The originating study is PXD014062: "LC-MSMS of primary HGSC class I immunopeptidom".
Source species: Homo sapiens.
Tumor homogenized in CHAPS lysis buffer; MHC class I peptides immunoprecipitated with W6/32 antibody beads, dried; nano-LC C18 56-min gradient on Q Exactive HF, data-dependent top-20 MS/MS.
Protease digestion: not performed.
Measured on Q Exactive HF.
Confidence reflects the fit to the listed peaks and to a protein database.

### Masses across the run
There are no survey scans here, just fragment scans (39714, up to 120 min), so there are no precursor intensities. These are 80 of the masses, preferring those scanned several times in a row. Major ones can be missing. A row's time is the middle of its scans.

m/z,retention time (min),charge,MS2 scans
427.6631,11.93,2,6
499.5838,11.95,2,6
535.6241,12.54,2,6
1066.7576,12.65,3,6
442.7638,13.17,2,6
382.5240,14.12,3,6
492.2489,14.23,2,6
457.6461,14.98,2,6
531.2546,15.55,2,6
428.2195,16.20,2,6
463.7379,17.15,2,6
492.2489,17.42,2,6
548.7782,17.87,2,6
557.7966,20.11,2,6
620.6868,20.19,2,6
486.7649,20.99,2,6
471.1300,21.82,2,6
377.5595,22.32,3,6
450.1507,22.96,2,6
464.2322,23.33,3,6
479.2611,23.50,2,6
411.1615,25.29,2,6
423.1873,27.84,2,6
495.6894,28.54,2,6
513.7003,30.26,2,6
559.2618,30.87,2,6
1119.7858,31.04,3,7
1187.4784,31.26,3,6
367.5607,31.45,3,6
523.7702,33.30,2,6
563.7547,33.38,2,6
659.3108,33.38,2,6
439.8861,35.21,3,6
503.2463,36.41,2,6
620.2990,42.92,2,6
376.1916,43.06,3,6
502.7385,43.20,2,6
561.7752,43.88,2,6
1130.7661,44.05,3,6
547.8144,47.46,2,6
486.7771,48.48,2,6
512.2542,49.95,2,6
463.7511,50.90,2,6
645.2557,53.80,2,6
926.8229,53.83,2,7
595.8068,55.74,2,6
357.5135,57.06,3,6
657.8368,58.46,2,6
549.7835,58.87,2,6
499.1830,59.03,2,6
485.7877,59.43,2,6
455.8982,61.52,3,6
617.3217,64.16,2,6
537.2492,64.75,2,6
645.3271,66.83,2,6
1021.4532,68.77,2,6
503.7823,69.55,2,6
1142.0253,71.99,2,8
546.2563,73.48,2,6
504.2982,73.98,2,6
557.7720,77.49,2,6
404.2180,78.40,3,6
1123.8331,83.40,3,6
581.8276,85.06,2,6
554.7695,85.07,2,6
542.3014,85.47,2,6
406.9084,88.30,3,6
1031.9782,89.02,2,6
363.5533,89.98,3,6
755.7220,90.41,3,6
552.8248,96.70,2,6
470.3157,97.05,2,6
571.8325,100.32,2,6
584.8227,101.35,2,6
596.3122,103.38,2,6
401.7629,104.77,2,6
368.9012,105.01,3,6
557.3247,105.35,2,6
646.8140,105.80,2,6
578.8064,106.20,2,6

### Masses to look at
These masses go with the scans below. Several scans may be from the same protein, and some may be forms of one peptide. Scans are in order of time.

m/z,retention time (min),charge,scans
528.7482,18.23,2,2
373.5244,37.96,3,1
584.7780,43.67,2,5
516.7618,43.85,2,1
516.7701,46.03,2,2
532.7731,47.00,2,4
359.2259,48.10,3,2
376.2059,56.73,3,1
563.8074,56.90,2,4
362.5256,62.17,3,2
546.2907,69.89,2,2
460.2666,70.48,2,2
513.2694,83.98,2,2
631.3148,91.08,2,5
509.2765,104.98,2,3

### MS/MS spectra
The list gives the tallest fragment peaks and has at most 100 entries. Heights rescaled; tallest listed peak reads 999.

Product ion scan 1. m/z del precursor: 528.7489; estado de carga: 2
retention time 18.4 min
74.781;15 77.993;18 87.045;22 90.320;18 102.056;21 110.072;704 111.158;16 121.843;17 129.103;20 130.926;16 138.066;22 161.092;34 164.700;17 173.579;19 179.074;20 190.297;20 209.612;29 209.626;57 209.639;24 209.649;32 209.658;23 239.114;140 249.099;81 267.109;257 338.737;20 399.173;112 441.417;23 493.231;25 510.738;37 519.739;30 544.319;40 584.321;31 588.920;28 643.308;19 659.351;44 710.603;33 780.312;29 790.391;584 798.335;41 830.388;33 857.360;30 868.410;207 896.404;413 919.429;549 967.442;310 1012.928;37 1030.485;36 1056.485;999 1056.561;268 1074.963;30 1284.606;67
Fragment annotation: 102.06 [imm(E)] | 110.07 [imm(H)] | 161.09 [y2] | 239.11 [a2] | 249.10 [b2-H2O] | 267.11 [b2] | 399.17 [b6^2+] | 519.74 [prec-H2O^2+] | 544.32 [y5] | 659.35 [y6] | 780.31 [b6-NH3] | 790.39 [y7] | 868.41 [a7] | 896.40 [b7] | 919.43 [y8] | 967.44 [b8] | 1056.49 [prec]
Suggested sequence: HEMDRQVAA
How sure: confident, 99%

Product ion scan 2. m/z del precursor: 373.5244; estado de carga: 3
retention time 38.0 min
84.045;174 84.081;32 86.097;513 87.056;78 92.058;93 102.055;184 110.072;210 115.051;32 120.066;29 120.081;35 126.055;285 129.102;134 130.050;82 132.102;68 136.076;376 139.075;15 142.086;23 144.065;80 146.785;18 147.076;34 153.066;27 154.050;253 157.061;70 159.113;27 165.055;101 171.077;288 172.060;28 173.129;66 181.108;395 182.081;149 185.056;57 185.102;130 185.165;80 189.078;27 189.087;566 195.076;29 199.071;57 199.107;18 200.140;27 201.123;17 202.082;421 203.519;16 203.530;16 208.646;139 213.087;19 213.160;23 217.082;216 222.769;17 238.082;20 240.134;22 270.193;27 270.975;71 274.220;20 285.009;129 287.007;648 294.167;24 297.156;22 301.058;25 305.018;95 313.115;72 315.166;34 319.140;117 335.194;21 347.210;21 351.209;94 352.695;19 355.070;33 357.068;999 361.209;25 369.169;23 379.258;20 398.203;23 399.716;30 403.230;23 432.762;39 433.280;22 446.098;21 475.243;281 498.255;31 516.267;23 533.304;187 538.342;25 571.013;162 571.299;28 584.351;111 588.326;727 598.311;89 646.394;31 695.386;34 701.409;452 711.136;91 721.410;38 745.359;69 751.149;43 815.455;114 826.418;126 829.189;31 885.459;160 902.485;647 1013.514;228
Fragment annotation: 84.05 [imm(E-H2O)] | 86.10 [imm(L/I)] | 87.06 [imm(N)] | 102.06 [imm(E)] | 110.07 [imm(H)] | 136.08 [imm(Y)] | 182.08 [y1] | 189.09 [a2] | 199.07 [b2-H2O] | 202.08 [int(SN)] | 217.08 [b2] | 270.19 [int(IR)] | 294.17 [int(RH)] | 297.16 [int(SNI-H2O)] | 315.17 [int(SNI)] | 319.14 [y2] | 351.21 [y5^2+] | 399.72 [y6-NH3^2+] | 475.24 [y3] | 516.27 [y8^2+] | 571.30 [y4-NH3] | 588.33 [y4] | 701.41 [y5] | 815.46 [y6] | 885.46 [y7-NH3] | 902.49 [y7] | 1013.51 [y8-H2O]
Suggested sequence: SESNIIRHY
How sure: confident, 99%

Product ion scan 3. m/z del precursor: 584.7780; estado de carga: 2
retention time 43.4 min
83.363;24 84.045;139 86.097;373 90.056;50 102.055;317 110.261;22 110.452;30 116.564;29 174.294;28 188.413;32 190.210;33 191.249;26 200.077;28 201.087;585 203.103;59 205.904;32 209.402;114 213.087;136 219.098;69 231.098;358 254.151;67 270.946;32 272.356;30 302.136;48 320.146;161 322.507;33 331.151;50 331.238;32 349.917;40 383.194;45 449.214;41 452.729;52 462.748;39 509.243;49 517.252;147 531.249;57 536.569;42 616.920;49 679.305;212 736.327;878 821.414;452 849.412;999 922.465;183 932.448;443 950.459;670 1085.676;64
Fragment annotation: 84.05 [imm(E-H2O)] | 86.10 [imm(L/I)] | 90.06 [y1] | 102.06 [imm(E)] | 201.09 [y2-H2O] | 203.10 [int(TE-CO)] | 213.09 [int(TE-H2O)] | 219.10 [y2] | 231.10 [int(TE)] | 302.14 [y3-H2O] | 320.15 [y3] | 331.15 [b5-H2O^2+] | 449.21 [b3] | 531.25 [b9-H2O^2+] | 679.31 [b5] | 736.33 [b6] | 821.41 [a7] | 849.41 [b7] | 922.47 [a8] | 932.45 [b8-H2O] | 950.46 [b8]
Suggested sequence: REYTEGLTEA
How sure: confident, 99%

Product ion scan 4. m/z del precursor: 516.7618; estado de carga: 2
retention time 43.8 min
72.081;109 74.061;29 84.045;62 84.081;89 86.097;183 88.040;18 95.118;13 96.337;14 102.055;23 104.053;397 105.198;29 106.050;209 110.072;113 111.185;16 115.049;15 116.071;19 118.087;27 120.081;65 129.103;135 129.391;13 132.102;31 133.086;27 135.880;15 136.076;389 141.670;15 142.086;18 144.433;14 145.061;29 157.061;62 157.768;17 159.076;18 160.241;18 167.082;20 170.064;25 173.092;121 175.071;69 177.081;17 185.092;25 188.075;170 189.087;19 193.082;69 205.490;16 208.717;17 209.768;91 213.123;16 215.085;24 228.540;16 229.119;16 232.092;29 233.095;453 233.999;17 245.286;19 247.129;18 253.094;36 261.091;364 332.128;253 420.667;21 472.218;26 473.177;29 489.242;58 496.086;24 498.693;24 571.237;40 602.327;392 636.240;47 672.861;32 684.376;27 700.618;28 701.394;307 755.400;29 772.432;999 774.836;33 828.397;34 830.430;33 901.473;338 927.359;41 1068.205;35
Fragment annotation: 72.08 [imm(V)] | 84.05 [imm(E-H2O)] | 86.10 [imm(L/I)] | 102.06 [imm(E)] | 104.05 [imm(M)] | 233.10 [a2] | 261.09 [b2] | 332.13 [b3] | 472.22 [y4-NH3] | 489.24 [y4] | 602.33 [y5] | 701.39 [y6] | 755.40 [y7-NH3] | 772.43 [y7] | 901.47 [y8]
Suggested sequence: MEAVLRENA
How sure: confident, 99%

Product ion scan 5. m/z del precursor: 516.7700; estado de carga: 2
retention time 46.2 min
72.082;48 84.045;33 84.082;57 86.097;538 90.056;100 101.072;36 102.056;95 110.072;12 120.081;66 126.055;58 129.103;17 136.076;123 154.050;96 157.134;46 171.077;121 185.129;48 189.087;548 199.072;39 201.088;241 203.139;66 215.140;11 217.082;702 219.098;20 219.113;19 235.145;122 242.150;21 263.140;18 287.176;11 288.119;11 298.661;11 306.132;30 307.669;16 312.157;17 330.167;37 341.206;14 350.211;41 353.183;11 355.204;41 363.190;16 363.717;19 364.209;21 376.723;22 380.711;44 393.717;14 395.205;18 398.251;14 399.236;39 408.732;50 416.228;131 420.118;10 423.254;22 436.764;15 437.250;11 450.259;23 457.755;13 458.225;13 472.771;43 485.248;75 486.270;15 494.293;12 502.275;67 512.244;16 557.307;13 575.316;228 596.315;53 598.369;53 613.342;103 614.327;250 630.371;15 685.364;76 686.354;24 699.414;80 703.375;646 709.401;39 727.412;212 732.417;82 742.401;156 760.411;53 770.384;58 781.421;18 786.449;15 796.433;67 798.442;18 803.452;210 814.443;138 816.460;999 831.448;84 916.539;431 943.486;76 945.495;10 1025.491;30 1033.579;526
Fragment annotation: 84.05 [imm(E-H2O)] | 86.10 [imm(L/I)] | 90.06 [y1] | 101.07 [imm(Q)] | 102.06 [imm(E)] | 189.09 [a2] | 199.07 [b2-H2O] | 201.09 [y2-H2O] | 217.08 [b2] | 219.10 [y2] | 242.15 [int(IQ)] | 288.12 [y3-H2O] | 298.66 [b5-H2O^2+] | 306.13 [y3] | 307.67 [b5^2+] | 312.16 [b3-H2O] | 330.17 [b3] | 355.20 [b6-H2O^2+] | 364.21 [b6^2+] | 398.25 [int(IQR)] | 408.73 [y7^2+] | 458.23 [b4] | 486.27 [int(RLSE)] | 557.31 [y5-H2O] | 575.32 [y5] | 596.32 [b5-H2O] | 614.33 [b5] | 685.36 [y6-H2O] | 686.35 [y6-NH3] | 699.41 [a6] | 703.38 [y6] | 709.40 [b6-H2O] | 727.41 [b6] | 786.45 [a7] | 796.43 [b7-H2O] | 798.44 [y7-H2O] | 814.44 [b7] | 816.46 [y7] | 943.49 [b8] | 945.50 [y8]
Suggested sequence: SEIQRLSEA
How sure: confident, 99%
Probable second peptide in the scan: REAQKFALA [z=2] - 203.14 [y2] | 485.25 [b4] | 613.34 [b5] | 760.41 [b6] | 831.45 [b7]

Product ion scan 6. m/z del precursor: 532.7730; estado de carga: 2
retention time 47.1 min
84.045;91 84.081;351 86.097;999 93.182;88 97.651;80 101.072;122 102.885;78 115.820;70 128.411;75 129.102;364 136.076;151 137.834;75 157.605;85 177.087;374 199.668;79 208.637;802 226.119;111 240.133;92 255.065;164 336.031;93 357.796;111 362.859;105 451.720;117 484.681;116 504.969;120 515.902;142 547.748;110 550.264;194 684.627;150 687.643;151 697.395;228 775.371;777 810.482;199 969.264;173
Fragment annotation: none made
Suggested sequence: unknown

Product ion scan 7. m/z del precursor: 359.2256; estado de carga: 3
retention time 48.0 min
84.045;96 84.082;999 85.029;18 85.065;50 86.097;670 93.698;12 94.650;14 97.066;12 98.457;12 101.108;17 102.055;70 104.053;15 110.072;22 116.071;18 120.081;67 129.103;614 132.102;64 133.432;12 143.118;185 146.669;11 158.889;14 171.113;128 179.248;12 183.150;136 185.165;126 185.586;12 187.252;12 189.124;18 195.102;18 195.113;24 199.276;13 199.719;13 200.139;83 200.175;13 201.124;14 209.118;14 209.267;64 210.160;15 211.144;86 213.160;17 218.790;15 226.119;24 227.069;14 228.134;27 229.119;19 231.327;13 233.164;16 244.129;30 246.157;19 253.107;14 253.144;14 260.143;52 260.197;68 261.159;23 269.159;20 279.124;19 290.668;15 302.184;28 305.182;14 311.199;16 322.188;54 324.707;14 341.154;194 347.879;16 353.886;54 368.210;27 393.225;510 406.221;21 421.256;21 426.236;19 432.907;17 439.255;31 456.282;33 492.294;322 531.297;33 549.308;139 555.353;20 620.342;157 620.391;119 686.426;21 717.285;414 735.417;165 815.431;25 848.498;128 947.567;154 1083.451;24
Fragment annotation: 84.08 [imm(K-NH3)] | 86.10 [imm(L/I)] | 101.11 [a1] | 120.08 [imm(F)] | 200.18 [a2] | 210.16 [b2-H2O] | 211.14 [b2-NH3] | 246.16 [y2] | 302.18 [y5-NH3^2+] | 368.21 [y6^2+] | 393.23 [y3] | 439.26 [b4-NH3] | 456.28 [b4] | 492.29 [y4] | 620.39 [y5] | 735.42 [y6] | 848.50 [y7] | 947.57 [y8]
Suggested sequence: KVLDKVFRA
How sure: confident, 99%

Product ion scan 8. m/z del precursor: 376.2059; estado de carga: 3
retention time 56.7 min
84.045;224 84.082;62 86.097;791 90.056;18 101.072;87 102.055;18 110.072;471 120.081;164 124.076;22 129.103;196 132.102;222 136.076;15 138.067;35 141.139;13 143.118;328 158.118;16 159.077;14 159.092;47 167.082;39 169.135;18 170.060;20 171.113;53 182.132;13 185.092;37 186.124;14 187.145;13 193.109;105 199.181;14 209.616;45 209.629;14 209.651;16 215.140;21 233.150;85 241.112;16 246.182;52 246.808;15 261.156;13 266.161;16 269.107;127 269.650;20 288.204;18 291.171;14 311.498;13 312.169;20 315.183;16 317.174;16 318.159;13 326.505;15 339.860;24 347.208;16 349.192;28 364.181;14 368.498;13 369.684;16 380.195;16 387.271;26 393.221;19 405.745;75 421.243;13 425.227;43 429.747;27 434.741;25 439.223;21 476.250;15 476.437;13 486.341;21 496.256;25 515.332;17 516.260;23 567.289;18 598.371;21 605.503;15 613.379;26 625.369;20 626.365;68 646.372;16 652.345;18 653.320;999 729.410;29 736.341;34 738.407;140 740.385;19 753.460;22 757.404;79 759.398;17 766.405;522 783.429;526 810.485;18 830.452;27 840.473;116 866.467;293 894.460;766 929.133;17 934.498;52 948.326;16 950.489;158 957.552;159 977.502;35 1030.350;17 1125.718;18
Fragment annotation: 84.05 [imm(Q-NH3)] | 86.10 [imm(L/I)] | 101.07 [imm(Q)] | 110.07 [imm(H)] | 132.10 [y1] | 215.14 [y2-H2O] | 233.15 [y2] | 241.11 [a2] | 269.11 [b2] | 269.65 [b4^2+] | 318.16 [b5-H2O^2+] | 364.18 [b3-H2O] | 421.24 [y7-NH3^2+] | 439.22 [b7-NH3^2+] | 516.26 [int(MIRD)] | 653.32 [b5] | 738.41 [a6] | 766.41 [b6] | 866.47 [a7] | 894.46 [b7] | 977.50 [b8-H2O]
Suggested sequence: HMIRDIQTL
How sure: confident, 99%

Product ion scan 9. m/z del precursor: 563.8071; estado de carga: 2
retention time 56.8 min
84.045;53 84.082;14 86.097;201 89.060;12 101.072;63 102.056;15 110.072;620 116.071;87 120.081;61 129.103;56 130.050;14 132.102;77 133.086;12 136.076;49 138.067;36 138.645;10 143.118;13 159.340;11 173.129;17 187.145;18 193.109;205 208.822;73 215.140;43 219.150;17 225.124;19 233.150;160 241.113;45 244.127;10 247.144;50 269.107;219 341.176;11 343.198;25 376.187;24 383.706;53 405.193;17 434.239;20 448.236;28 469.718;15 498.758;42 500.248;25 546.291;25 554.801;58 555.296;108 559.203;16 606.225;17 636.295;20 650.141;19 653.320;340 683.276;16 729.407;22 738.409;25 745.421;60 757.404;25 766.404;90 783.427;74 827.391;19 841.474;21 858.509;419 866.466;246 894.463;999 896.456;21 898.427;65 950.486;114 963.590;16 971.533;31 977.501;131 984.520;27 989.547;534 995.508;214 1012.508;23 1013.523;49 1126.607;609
The same neutral mass as scan 8, at another charge and at about the same time. Recurring here: scan 8's b2, b5, b6, b7, y1 and y2.
Fragment annotation: 84.05 [imm(Q-NH3)] | 86.10 [imm(L/I)] | 101.07 [imm(Q)] | 110.07 [imm(H)] | 132.10 [y1] | 215.14 [y2-H2O] | 233.15 [y2] | 241.11 [a2] | 269.11 [b2] | 343.20 [y3-H2O] | 383.71 [b6^2+] | 554.80 [prec-H2O^2+] | 555.30 [prec-NH3^2+] | 636.30 [b5-NH3] | 653.32 [b5] | 738.41 [a6] | 745.42 [y6] | 766.40 [b6] | 841.47 [y7-NH3] | 858.51 [y7] | 866.47 [a7] | 894.46 [b7] | 971.53 [y8-H2O] | 977.50 [b8-H2O] | 989.55 [y8] | 995.51 [b8] | 1126.61 [prec]
Suggested sequence: HMIRDIQTL
How sure: confident, 99%

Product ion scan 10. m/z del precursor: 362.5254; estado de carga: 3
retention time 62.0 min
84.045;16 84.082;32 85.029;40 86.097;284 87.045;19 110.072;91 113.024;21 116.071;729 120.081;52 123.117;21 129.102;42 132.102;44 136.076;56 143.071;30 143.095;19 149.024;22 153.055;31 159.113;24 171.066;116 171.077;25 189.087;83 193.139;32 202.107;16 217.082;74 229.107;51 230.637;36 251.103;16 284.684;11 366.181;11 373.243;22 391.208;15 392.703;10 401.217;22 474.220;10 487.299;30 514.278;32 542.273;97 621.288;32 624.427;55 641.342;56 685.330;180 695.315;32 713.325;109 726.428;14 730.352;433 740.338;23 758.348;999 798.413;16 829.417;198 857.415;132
Fragment annotation: 84.05 [imm(E-H2O)] | 84.08 [imm(K-NH3)] | 86.10 [imm(L/I)] | 110.07 [imm(H)] | 116.07 [y1] | 120.08 [imm(F)] | 189.09 [a2] | 217.08 [b2] | 474.22 [b4] | 542.27 [int(KEFH)] | 621.29 [b5] | 730.35 [a6] | 740.34 [b6-H2O] | 758.35 [b6] | 829.42 [a7] | 857.42 [b7]
Suggested sequence: SEKEFHVLP
How sure: confident, 99%

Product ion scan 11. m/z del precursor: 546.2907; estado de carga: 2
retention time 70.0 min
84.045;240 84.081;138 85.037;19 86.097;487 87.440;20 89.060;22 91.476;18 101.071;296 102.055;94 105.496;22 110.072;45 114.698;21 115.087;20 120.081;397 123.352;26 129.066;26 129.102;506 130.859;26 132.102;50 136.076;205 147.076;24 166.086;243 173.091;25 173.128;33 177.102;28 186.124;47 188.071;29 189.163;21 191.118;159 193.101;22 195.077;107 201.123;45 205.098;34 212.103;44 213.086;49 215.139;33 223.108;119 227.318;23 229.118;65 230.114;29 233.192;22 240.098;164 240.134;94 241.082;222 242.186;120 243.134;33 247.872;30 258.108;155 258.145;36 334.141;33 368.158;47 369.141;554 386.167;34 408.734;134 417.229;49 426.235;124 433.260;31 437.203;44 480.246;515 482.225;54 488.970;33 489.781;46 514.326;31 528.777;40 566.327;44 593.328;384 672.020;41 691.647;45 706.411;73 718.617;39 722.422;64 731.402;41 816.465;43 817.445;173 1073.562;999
Fragment annotation: 84.05 [imm(E-H2O)] | 84.08 [imm(K-NH3)] | 86.10 [imm(L/I)] | 101.07 [a1] | 102.06 [imm(E)] | 120.08 [imm(F)] | 166.09 [y1] | 205.10 [y2-H2O] | 223.11 [y2] | 230.11 [a2] | 240.10 [b2-H2O] | 240.13 [int(KE-H2O)] | 241.08 [b2-NH3] | 242.19 [int(LK)] | 258.11 [b2] | 258.15 [int(KE)] | 334.14 [y3-H2O] | 368.16 [b3-H2O] | 369.14 [b3-NH3] | 386.17 [b3] | 408.73 [y7-H2O^2+] | 426.24 [b7-H2O^2+] | 480.25 [y4] | 482.23 [b4-NH3] | 593.33 [y5] | 706.41 [y6] | 722.42 [b6-H2O] | 816.47 [y7-H2O] | 817.45 [y7-NH3]
Suggested sequence: QEQLLKEGF
How sure: confident, 99%

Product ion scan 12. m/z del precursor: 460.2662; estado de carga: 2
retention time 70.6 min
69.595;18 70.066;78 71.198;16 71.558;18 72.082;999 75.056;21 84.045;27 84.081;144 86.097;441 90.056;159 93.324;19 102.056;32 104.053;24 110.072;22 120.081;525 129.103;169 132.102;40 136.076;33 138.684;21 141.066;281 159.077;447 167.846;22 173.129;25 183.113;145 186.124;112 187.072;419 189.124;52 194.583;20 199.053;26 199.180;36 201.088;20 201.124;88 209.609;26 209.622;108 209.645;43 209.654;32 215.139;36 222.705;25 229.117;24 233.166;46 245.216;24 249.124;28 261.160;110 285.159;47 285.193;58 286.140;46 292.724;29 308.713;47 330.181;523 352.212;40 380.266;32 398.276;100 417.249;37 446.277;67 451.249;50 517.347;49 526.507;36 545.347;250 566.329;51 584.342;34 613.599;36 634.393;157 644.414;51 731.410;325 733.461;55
Fragment annotation: 72.08 [imm(V)] | 84.05 [imm(E-H2O)] | 84.08 [imm(K-NH3)] | 86.10 [imm(L/I)] | 90.06 [y1] | 102.06 [imm(E)] | 120.08 [imm(F)] | 159.08 [a2] | 186.12 [int(GK)] | 187.07 [b2] | 189.12 [y2] | 201.12 [int(EV-CO)] | 229.12 [int(EV)] | 233.17 [int(LF-CO)] | 261.16 [int(LF)] | 285.19 [int(VGK)] | 286.14 [b3] | 398.28 [int(VGKL)] | 446.28 [int(GKLF)] | 566.33 [b6-H2O] | 584.34 [b6] | 634.39 [y6] | 731.41 [b7] | 733.46 [y7]
Suggested sequence: GEVGKLFVA
How sure: confident, 98%

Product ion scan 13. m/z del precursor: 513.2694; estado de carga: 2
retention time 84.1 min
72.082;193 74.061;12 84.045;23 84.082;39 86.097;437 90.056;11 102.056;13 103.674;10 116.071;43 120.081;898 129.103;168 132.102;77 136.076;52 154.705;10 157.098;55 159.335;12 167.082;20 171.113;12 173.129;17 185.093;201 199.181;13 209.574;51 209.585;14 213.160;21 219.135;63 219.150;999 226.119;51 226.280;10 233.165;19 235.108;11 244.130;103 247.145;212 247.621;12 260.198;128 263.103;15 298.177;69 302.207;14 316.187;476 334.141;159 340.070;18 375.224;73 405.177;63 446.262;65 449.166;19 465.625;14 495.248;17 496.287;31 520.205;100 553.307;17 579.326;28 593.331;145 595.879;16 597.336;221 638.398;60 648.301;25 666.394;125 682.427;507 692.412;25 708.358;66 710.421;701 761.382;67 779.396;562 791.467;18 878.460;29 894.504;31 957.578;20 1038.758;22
Fragment annotation: 72.08 [imm(V)] | 84.08 [imm(K-NH3)] | 86.10 [imm(L/I)] | 120.08 [imm(F)] | 132.10 [y1] | 171.11 [int(VA)] | 219.15 [a2] | 235.11 [int(DF-CO)] | 244.13 [int(DK)] | 247.15 [b2] | 260.20 [y2] | 263.10 [int(DF)] | 334.14 [int(ADF)] | 375.22 [y3] | 405.18 [int(ADFA)] | 446.26 [y4] | 449.17 [int(DFAD)] | 593.33 [y5] | 708.36 [y6] | 761.38 [y7-H2O] | 779.40 [y7] | 878.46 [y8]
Suggested sequence: FVADFADKL
How sure: confident, 99%

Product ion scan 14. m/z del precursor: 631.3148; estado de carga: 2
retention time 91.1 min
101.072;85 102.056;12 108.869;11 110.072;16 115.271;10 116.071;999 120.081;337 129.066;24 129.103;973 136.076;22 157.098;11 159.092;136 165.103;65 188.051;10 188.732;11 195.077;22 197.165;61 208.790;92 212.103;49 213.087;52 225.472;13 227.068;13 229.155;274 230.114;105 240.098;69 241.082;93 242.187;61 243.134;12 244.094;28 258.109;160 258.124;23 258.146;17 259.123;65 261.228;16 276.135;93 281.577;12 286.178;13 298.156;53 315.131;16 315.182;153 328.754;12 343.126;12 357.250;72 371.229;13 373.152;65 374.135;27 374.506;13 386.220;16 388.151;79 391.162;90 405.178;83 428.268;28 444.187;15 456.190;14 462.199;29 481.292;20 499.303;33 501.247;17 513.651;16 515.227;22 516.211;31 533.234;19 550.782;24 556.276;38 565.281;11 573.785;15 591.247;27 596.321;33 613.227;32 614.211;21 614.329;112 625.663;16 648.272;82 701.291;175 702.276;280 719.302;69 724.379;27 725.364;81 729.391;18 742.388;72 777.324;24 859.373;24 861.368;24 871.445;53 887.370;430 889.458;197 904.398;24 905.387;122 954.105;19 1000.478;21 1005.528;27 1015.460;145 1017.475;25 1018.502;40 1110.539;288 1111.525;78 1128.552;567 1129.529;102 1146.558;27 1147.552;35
Fragment annotation: 101.07 [a1] | 102.06 [imm(E)] | 116.07 [y1] | 120.08 [imm(F)] | 159.09 [imm(W)] | 229.16 [y2] | 230.11 [a2] | 240.10 [b2-H2O] | 241.08 [b2-NH3] | 242.19 [int(KL)] | 244.09 [int(QD)] | 258.11 [b2] | 258.12 [int(AW)] | 276.14 [int(FQ)] | 315.13 [int(QDA)] | 315.18 [int(WK)] | 357.25 [y3] | 373.15 [int(DAW)] | 386.22 [int(AWK)] | 388.15 [b3-NH3] | 391.16 [int(FQD)] | 405.18 [b3] | 428.27 [int(WKL)] | 462.20 [int(FQDA)] | 499.30 [int(AWKL)] | 501.25 [int(DAWK)] | 515.23 [b4-H2O] | 516.21 [b4-NH3] | 533.23 [b4] | 573.79 [b9^2+] | 648.27 [b5] | 701.29 [b6-H2O] | 702.28 [b6-NH3] | 719.30 [b6] | 729.39 [y6] | 887.37 [b7-H2O] | 905.39 [b7] | 1015.46 [b8-H2O] | 1128.55 [b9-H2O] | 1129.53 [b9-NH3] | 1146.56 [b9] | 1147.55 [b9 13C]
Suggested sequence: QEFQDAWKLP
How sure: confident, 99%

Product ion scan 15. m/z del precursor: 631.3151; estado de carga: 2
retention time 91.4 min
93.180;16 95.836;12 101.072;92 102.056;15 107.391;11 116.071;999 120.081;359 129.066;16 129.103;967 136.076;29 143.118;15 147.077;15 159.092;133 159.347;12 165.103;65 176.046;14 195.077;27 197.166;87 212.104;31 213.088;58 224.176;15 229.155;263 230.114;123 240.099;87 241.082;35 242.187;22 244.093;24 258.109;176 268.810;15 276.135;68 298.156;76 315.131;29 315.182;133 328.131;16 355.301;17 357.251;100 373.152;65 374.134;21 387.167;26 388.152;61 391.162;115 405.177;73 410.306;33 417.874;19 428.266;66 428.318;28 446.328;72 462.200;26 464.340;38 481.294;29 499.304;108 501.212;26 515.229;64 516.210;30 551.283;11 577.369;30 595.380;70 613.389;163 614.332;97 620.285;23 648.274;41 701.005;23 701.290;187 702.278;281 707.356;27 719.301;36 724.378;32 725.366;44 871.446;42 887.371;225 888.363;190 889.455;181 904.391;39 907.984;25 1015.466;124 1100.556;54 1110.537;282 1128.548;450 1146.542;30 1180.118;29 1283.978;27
Same precursor as scan 14 and at about the same time. Recurring here: scan 14's b2, b3, b6, y1, y2 and y3.
Fragment annotation: 101.07 [a1] | 102.06 [imm(E)] | 116.07 [y1] | 120.08 [imm(F)] | 159.09 [imm(W)] | 229.16 [y2] | 230.11 [a2] | 240.10 [b2-H2O] | 241.08 [b2-NH3] | 242.19 [int(KL)] | 244.09 [int(QD)] | 258.11 [b2] | 276.14 [int(FQ)] | 315.13 [int(QDA)] | 315.18 [int(WK)] | 357.25 [y3] | 373.15 [int(DAW)] | 387.17 [b3-H2O] | 388.15 [b3-NH3] | 391.16 [int(FQD)] | 405.18 [b3] | 428.27 [int(WKL)] | 462.20 [int(FQDA)] | 499.30 [int(AWKL)] | 501.21 [int(QDAW)] | 515.23 [b4-H2O] | 516.21 [b4-NH3] | 701.29 [b6-H2O] | 702.28 [b6-NH3] | 719.30 [b6] | 887.37 [b7-H2O] | 888.36 [b7-NH3] | 1015.47 [b8-H2O] | 1128.55 [b9-H2O]
Suggested sequence: QEFQDAWKLP
How sure: confident, 99%

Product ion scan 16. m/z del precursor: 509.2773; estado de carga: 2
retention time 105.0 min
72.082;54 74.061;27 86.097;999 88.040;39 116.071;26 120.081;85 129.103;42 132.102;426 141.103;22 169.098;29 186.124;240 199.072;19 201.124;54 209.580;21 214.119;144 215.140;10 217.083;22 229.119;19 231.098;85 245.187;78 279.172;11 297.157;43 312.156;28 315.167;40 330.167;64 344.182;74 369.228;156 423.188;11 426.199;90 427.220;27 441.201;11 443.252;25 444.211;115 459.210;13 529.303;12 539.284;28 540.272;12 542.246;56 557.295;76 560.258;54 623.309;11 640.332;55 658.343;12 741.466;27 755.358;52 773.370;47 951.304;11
Fragment annotation: 72.08 [imm(V)] | 74.06 [imm(T)] | 86.10 [imm(L/I)] | 88.04 [imm(D)] | 132.10 [y1] | 186.12 [a2] | 199.07 [int(TD-H2O)] | 201.12 [int(VT)] | 214.12 [b2] | 215.14 [int(LT)] | 217.08 [int(TD)] | 229.12 [int(DL)] | 231.10 [int(TE)] | 245.19 [y2] | 297.16 [b3-H2O] | 312.16 [int(VTE-H2O)] | 315.17 [b3] | 330.17 [int(VTE)] | 344.18 [int(TEL)] | 426.20 [b4-H2O] | 443.25 [y4-H2O] | 444.21 [b4] | 459.21 [int(ELTD)] | 529.30 [a5] | 539.28 [b5-H2O] | 540.27 [b5-NH3] | 557.30 [b5] | 640.33 [b6-H2O] | 658.34 [b6] | 755.36 [b7-H2O] | 773.37 [b7]
Suggested sequence: NVTELTDLL
How sure: probable, 90%

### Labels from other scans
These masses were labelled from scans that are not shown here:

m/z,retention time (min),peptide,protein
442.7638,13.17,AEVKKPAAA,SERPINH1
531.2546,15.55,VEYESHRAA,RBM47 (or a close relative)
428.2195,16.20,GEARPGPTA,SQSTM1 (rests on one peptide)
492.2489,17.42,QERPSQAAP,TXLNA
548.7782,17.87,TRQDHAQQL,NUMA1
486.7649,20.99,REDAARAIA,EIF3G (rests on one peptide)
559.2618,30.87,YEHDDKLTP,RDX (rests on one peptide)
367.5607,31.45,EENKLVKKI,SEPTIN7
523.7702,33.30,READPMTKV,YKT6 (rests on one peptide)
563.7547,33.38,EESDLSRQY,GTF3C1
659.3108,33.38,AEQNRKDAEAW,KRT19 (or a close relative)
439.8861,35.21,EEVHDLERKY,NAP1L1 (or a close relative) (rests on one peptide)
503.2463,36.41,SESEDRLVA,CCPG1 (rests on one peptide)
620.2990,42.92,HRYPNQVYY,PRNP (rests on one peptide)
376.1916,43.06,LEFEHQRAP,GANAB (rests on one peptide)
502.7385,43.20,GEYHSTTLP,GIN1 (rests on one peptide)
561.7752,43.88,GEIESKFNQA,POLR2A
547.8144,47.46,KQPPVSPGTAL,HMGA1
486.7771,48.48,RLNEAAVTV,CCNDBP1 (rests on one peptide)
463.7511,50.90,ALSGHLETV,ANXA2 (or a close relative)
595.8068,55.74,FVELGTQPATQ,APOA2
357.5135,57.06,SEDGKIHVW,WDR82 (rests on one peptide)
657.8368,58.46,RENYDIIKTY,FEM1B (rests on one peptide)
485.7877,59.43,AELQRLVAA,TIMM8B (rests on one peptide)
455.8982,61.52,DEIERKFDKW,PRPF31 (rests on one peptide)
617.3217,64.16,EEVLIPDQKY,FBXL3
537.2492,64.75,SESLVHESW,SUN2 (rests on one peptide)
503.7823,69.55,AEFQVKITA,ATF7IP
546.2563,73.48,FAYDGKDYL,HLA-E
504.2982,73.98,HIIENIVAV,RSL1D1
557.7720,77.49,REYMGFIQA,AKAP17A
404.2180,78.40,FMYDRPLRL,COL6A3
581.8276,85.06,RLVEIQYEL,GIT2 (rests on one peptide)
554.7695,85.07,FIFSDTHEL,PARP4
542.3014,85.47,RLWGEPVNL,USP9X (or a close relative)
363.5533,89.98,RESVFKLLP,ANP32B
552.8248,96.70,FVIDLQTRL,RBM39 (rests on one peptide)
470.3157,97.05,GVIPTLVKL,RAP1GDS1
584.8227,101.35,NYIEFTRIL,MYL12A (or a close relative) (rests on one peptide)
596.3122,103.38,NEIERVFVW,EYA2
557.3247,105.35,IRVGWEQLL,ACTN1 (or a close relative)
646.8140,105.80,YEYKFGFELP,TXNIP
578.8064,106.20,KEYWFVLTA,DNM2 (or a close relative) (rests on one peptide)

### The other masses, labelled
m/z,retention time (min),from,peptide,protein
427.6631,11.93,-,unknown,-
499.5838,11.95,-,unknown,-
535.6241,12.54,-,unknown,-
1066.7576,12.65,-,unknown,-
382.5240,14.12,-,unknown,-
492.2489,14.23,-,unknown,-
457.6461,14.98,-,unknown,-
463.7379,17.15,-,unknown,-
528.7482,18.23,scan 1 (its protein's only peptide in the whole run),HEMDRQVAA,HERC1 (rests on one peptide)
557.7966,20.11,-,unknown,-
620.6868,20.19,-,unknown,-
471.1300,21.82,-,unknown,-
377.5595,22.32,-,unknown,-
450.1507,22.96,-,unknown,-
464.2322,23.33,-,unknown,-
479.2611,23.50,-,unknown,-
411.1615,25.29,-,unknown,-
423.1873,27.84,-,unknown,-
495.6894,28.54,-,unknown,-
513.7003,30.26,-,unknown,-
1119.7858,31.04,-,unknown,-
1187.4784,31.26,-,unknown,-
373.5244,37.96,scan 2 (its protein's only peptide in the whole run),SESNIIRHY,ZNF292 (rests on one peptide)
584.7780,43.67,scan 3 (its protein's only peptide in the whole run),REYTEGLTEA,IL16 (rests on one peptide)
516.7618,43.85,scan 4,MEAVLRENA,AMOTL2
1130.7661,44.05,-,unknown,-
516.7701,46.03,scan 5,SEIQRLSEA,AMOTL2
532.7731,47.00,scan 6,unknown,-
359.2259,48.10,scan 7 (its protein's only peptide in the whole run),KVLDKVFRA,MIA3 (rests on one peptide)
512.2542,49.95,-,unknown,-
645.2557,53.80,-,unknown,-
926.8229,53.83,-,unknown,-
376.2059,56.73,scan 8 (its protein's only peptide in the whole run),HMIRDIQTL,BAG6 (rests on one peptide)
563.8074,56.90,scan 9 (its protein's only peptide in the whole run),HMIRDIQTL,BAG6 (rests on one peptide)
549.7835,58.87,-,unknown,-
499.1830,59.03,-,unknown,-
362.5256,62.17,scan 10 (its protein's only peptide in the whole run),SEKEFHVLP,ODR4 (rests on one peptide)
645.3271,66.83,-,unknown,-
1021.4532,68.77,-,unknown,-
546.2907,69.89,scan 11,QEQLLKEGF,GBP1
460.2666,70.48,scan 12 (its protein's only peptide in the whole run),GEVGKLFVA,TBC1D9 (rests on one peptide)
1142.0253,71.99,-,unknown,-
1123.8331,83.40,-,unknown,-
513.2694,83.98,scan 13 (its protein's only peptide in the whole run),FVADFADKL,ATP5PB (rests on one peptide)
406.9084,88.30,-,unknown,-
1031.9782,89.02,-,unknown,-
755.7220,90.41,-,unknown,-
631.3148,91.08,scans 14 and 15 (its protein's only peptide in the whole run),QEFQDAWKLP,CYBB (rests on one peptide)
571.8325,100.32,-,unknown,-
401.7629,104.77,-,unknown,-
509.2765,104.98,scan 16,NVTELTDLL,-
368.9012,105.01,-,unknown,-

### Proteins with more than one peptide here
- Scans 4 and 5: 2 peptides of Angiomotin-like protein 2 (AMOTL2, Q9Y2J4). These scans cover residues 314-322 and 350-358 of its 779 residues.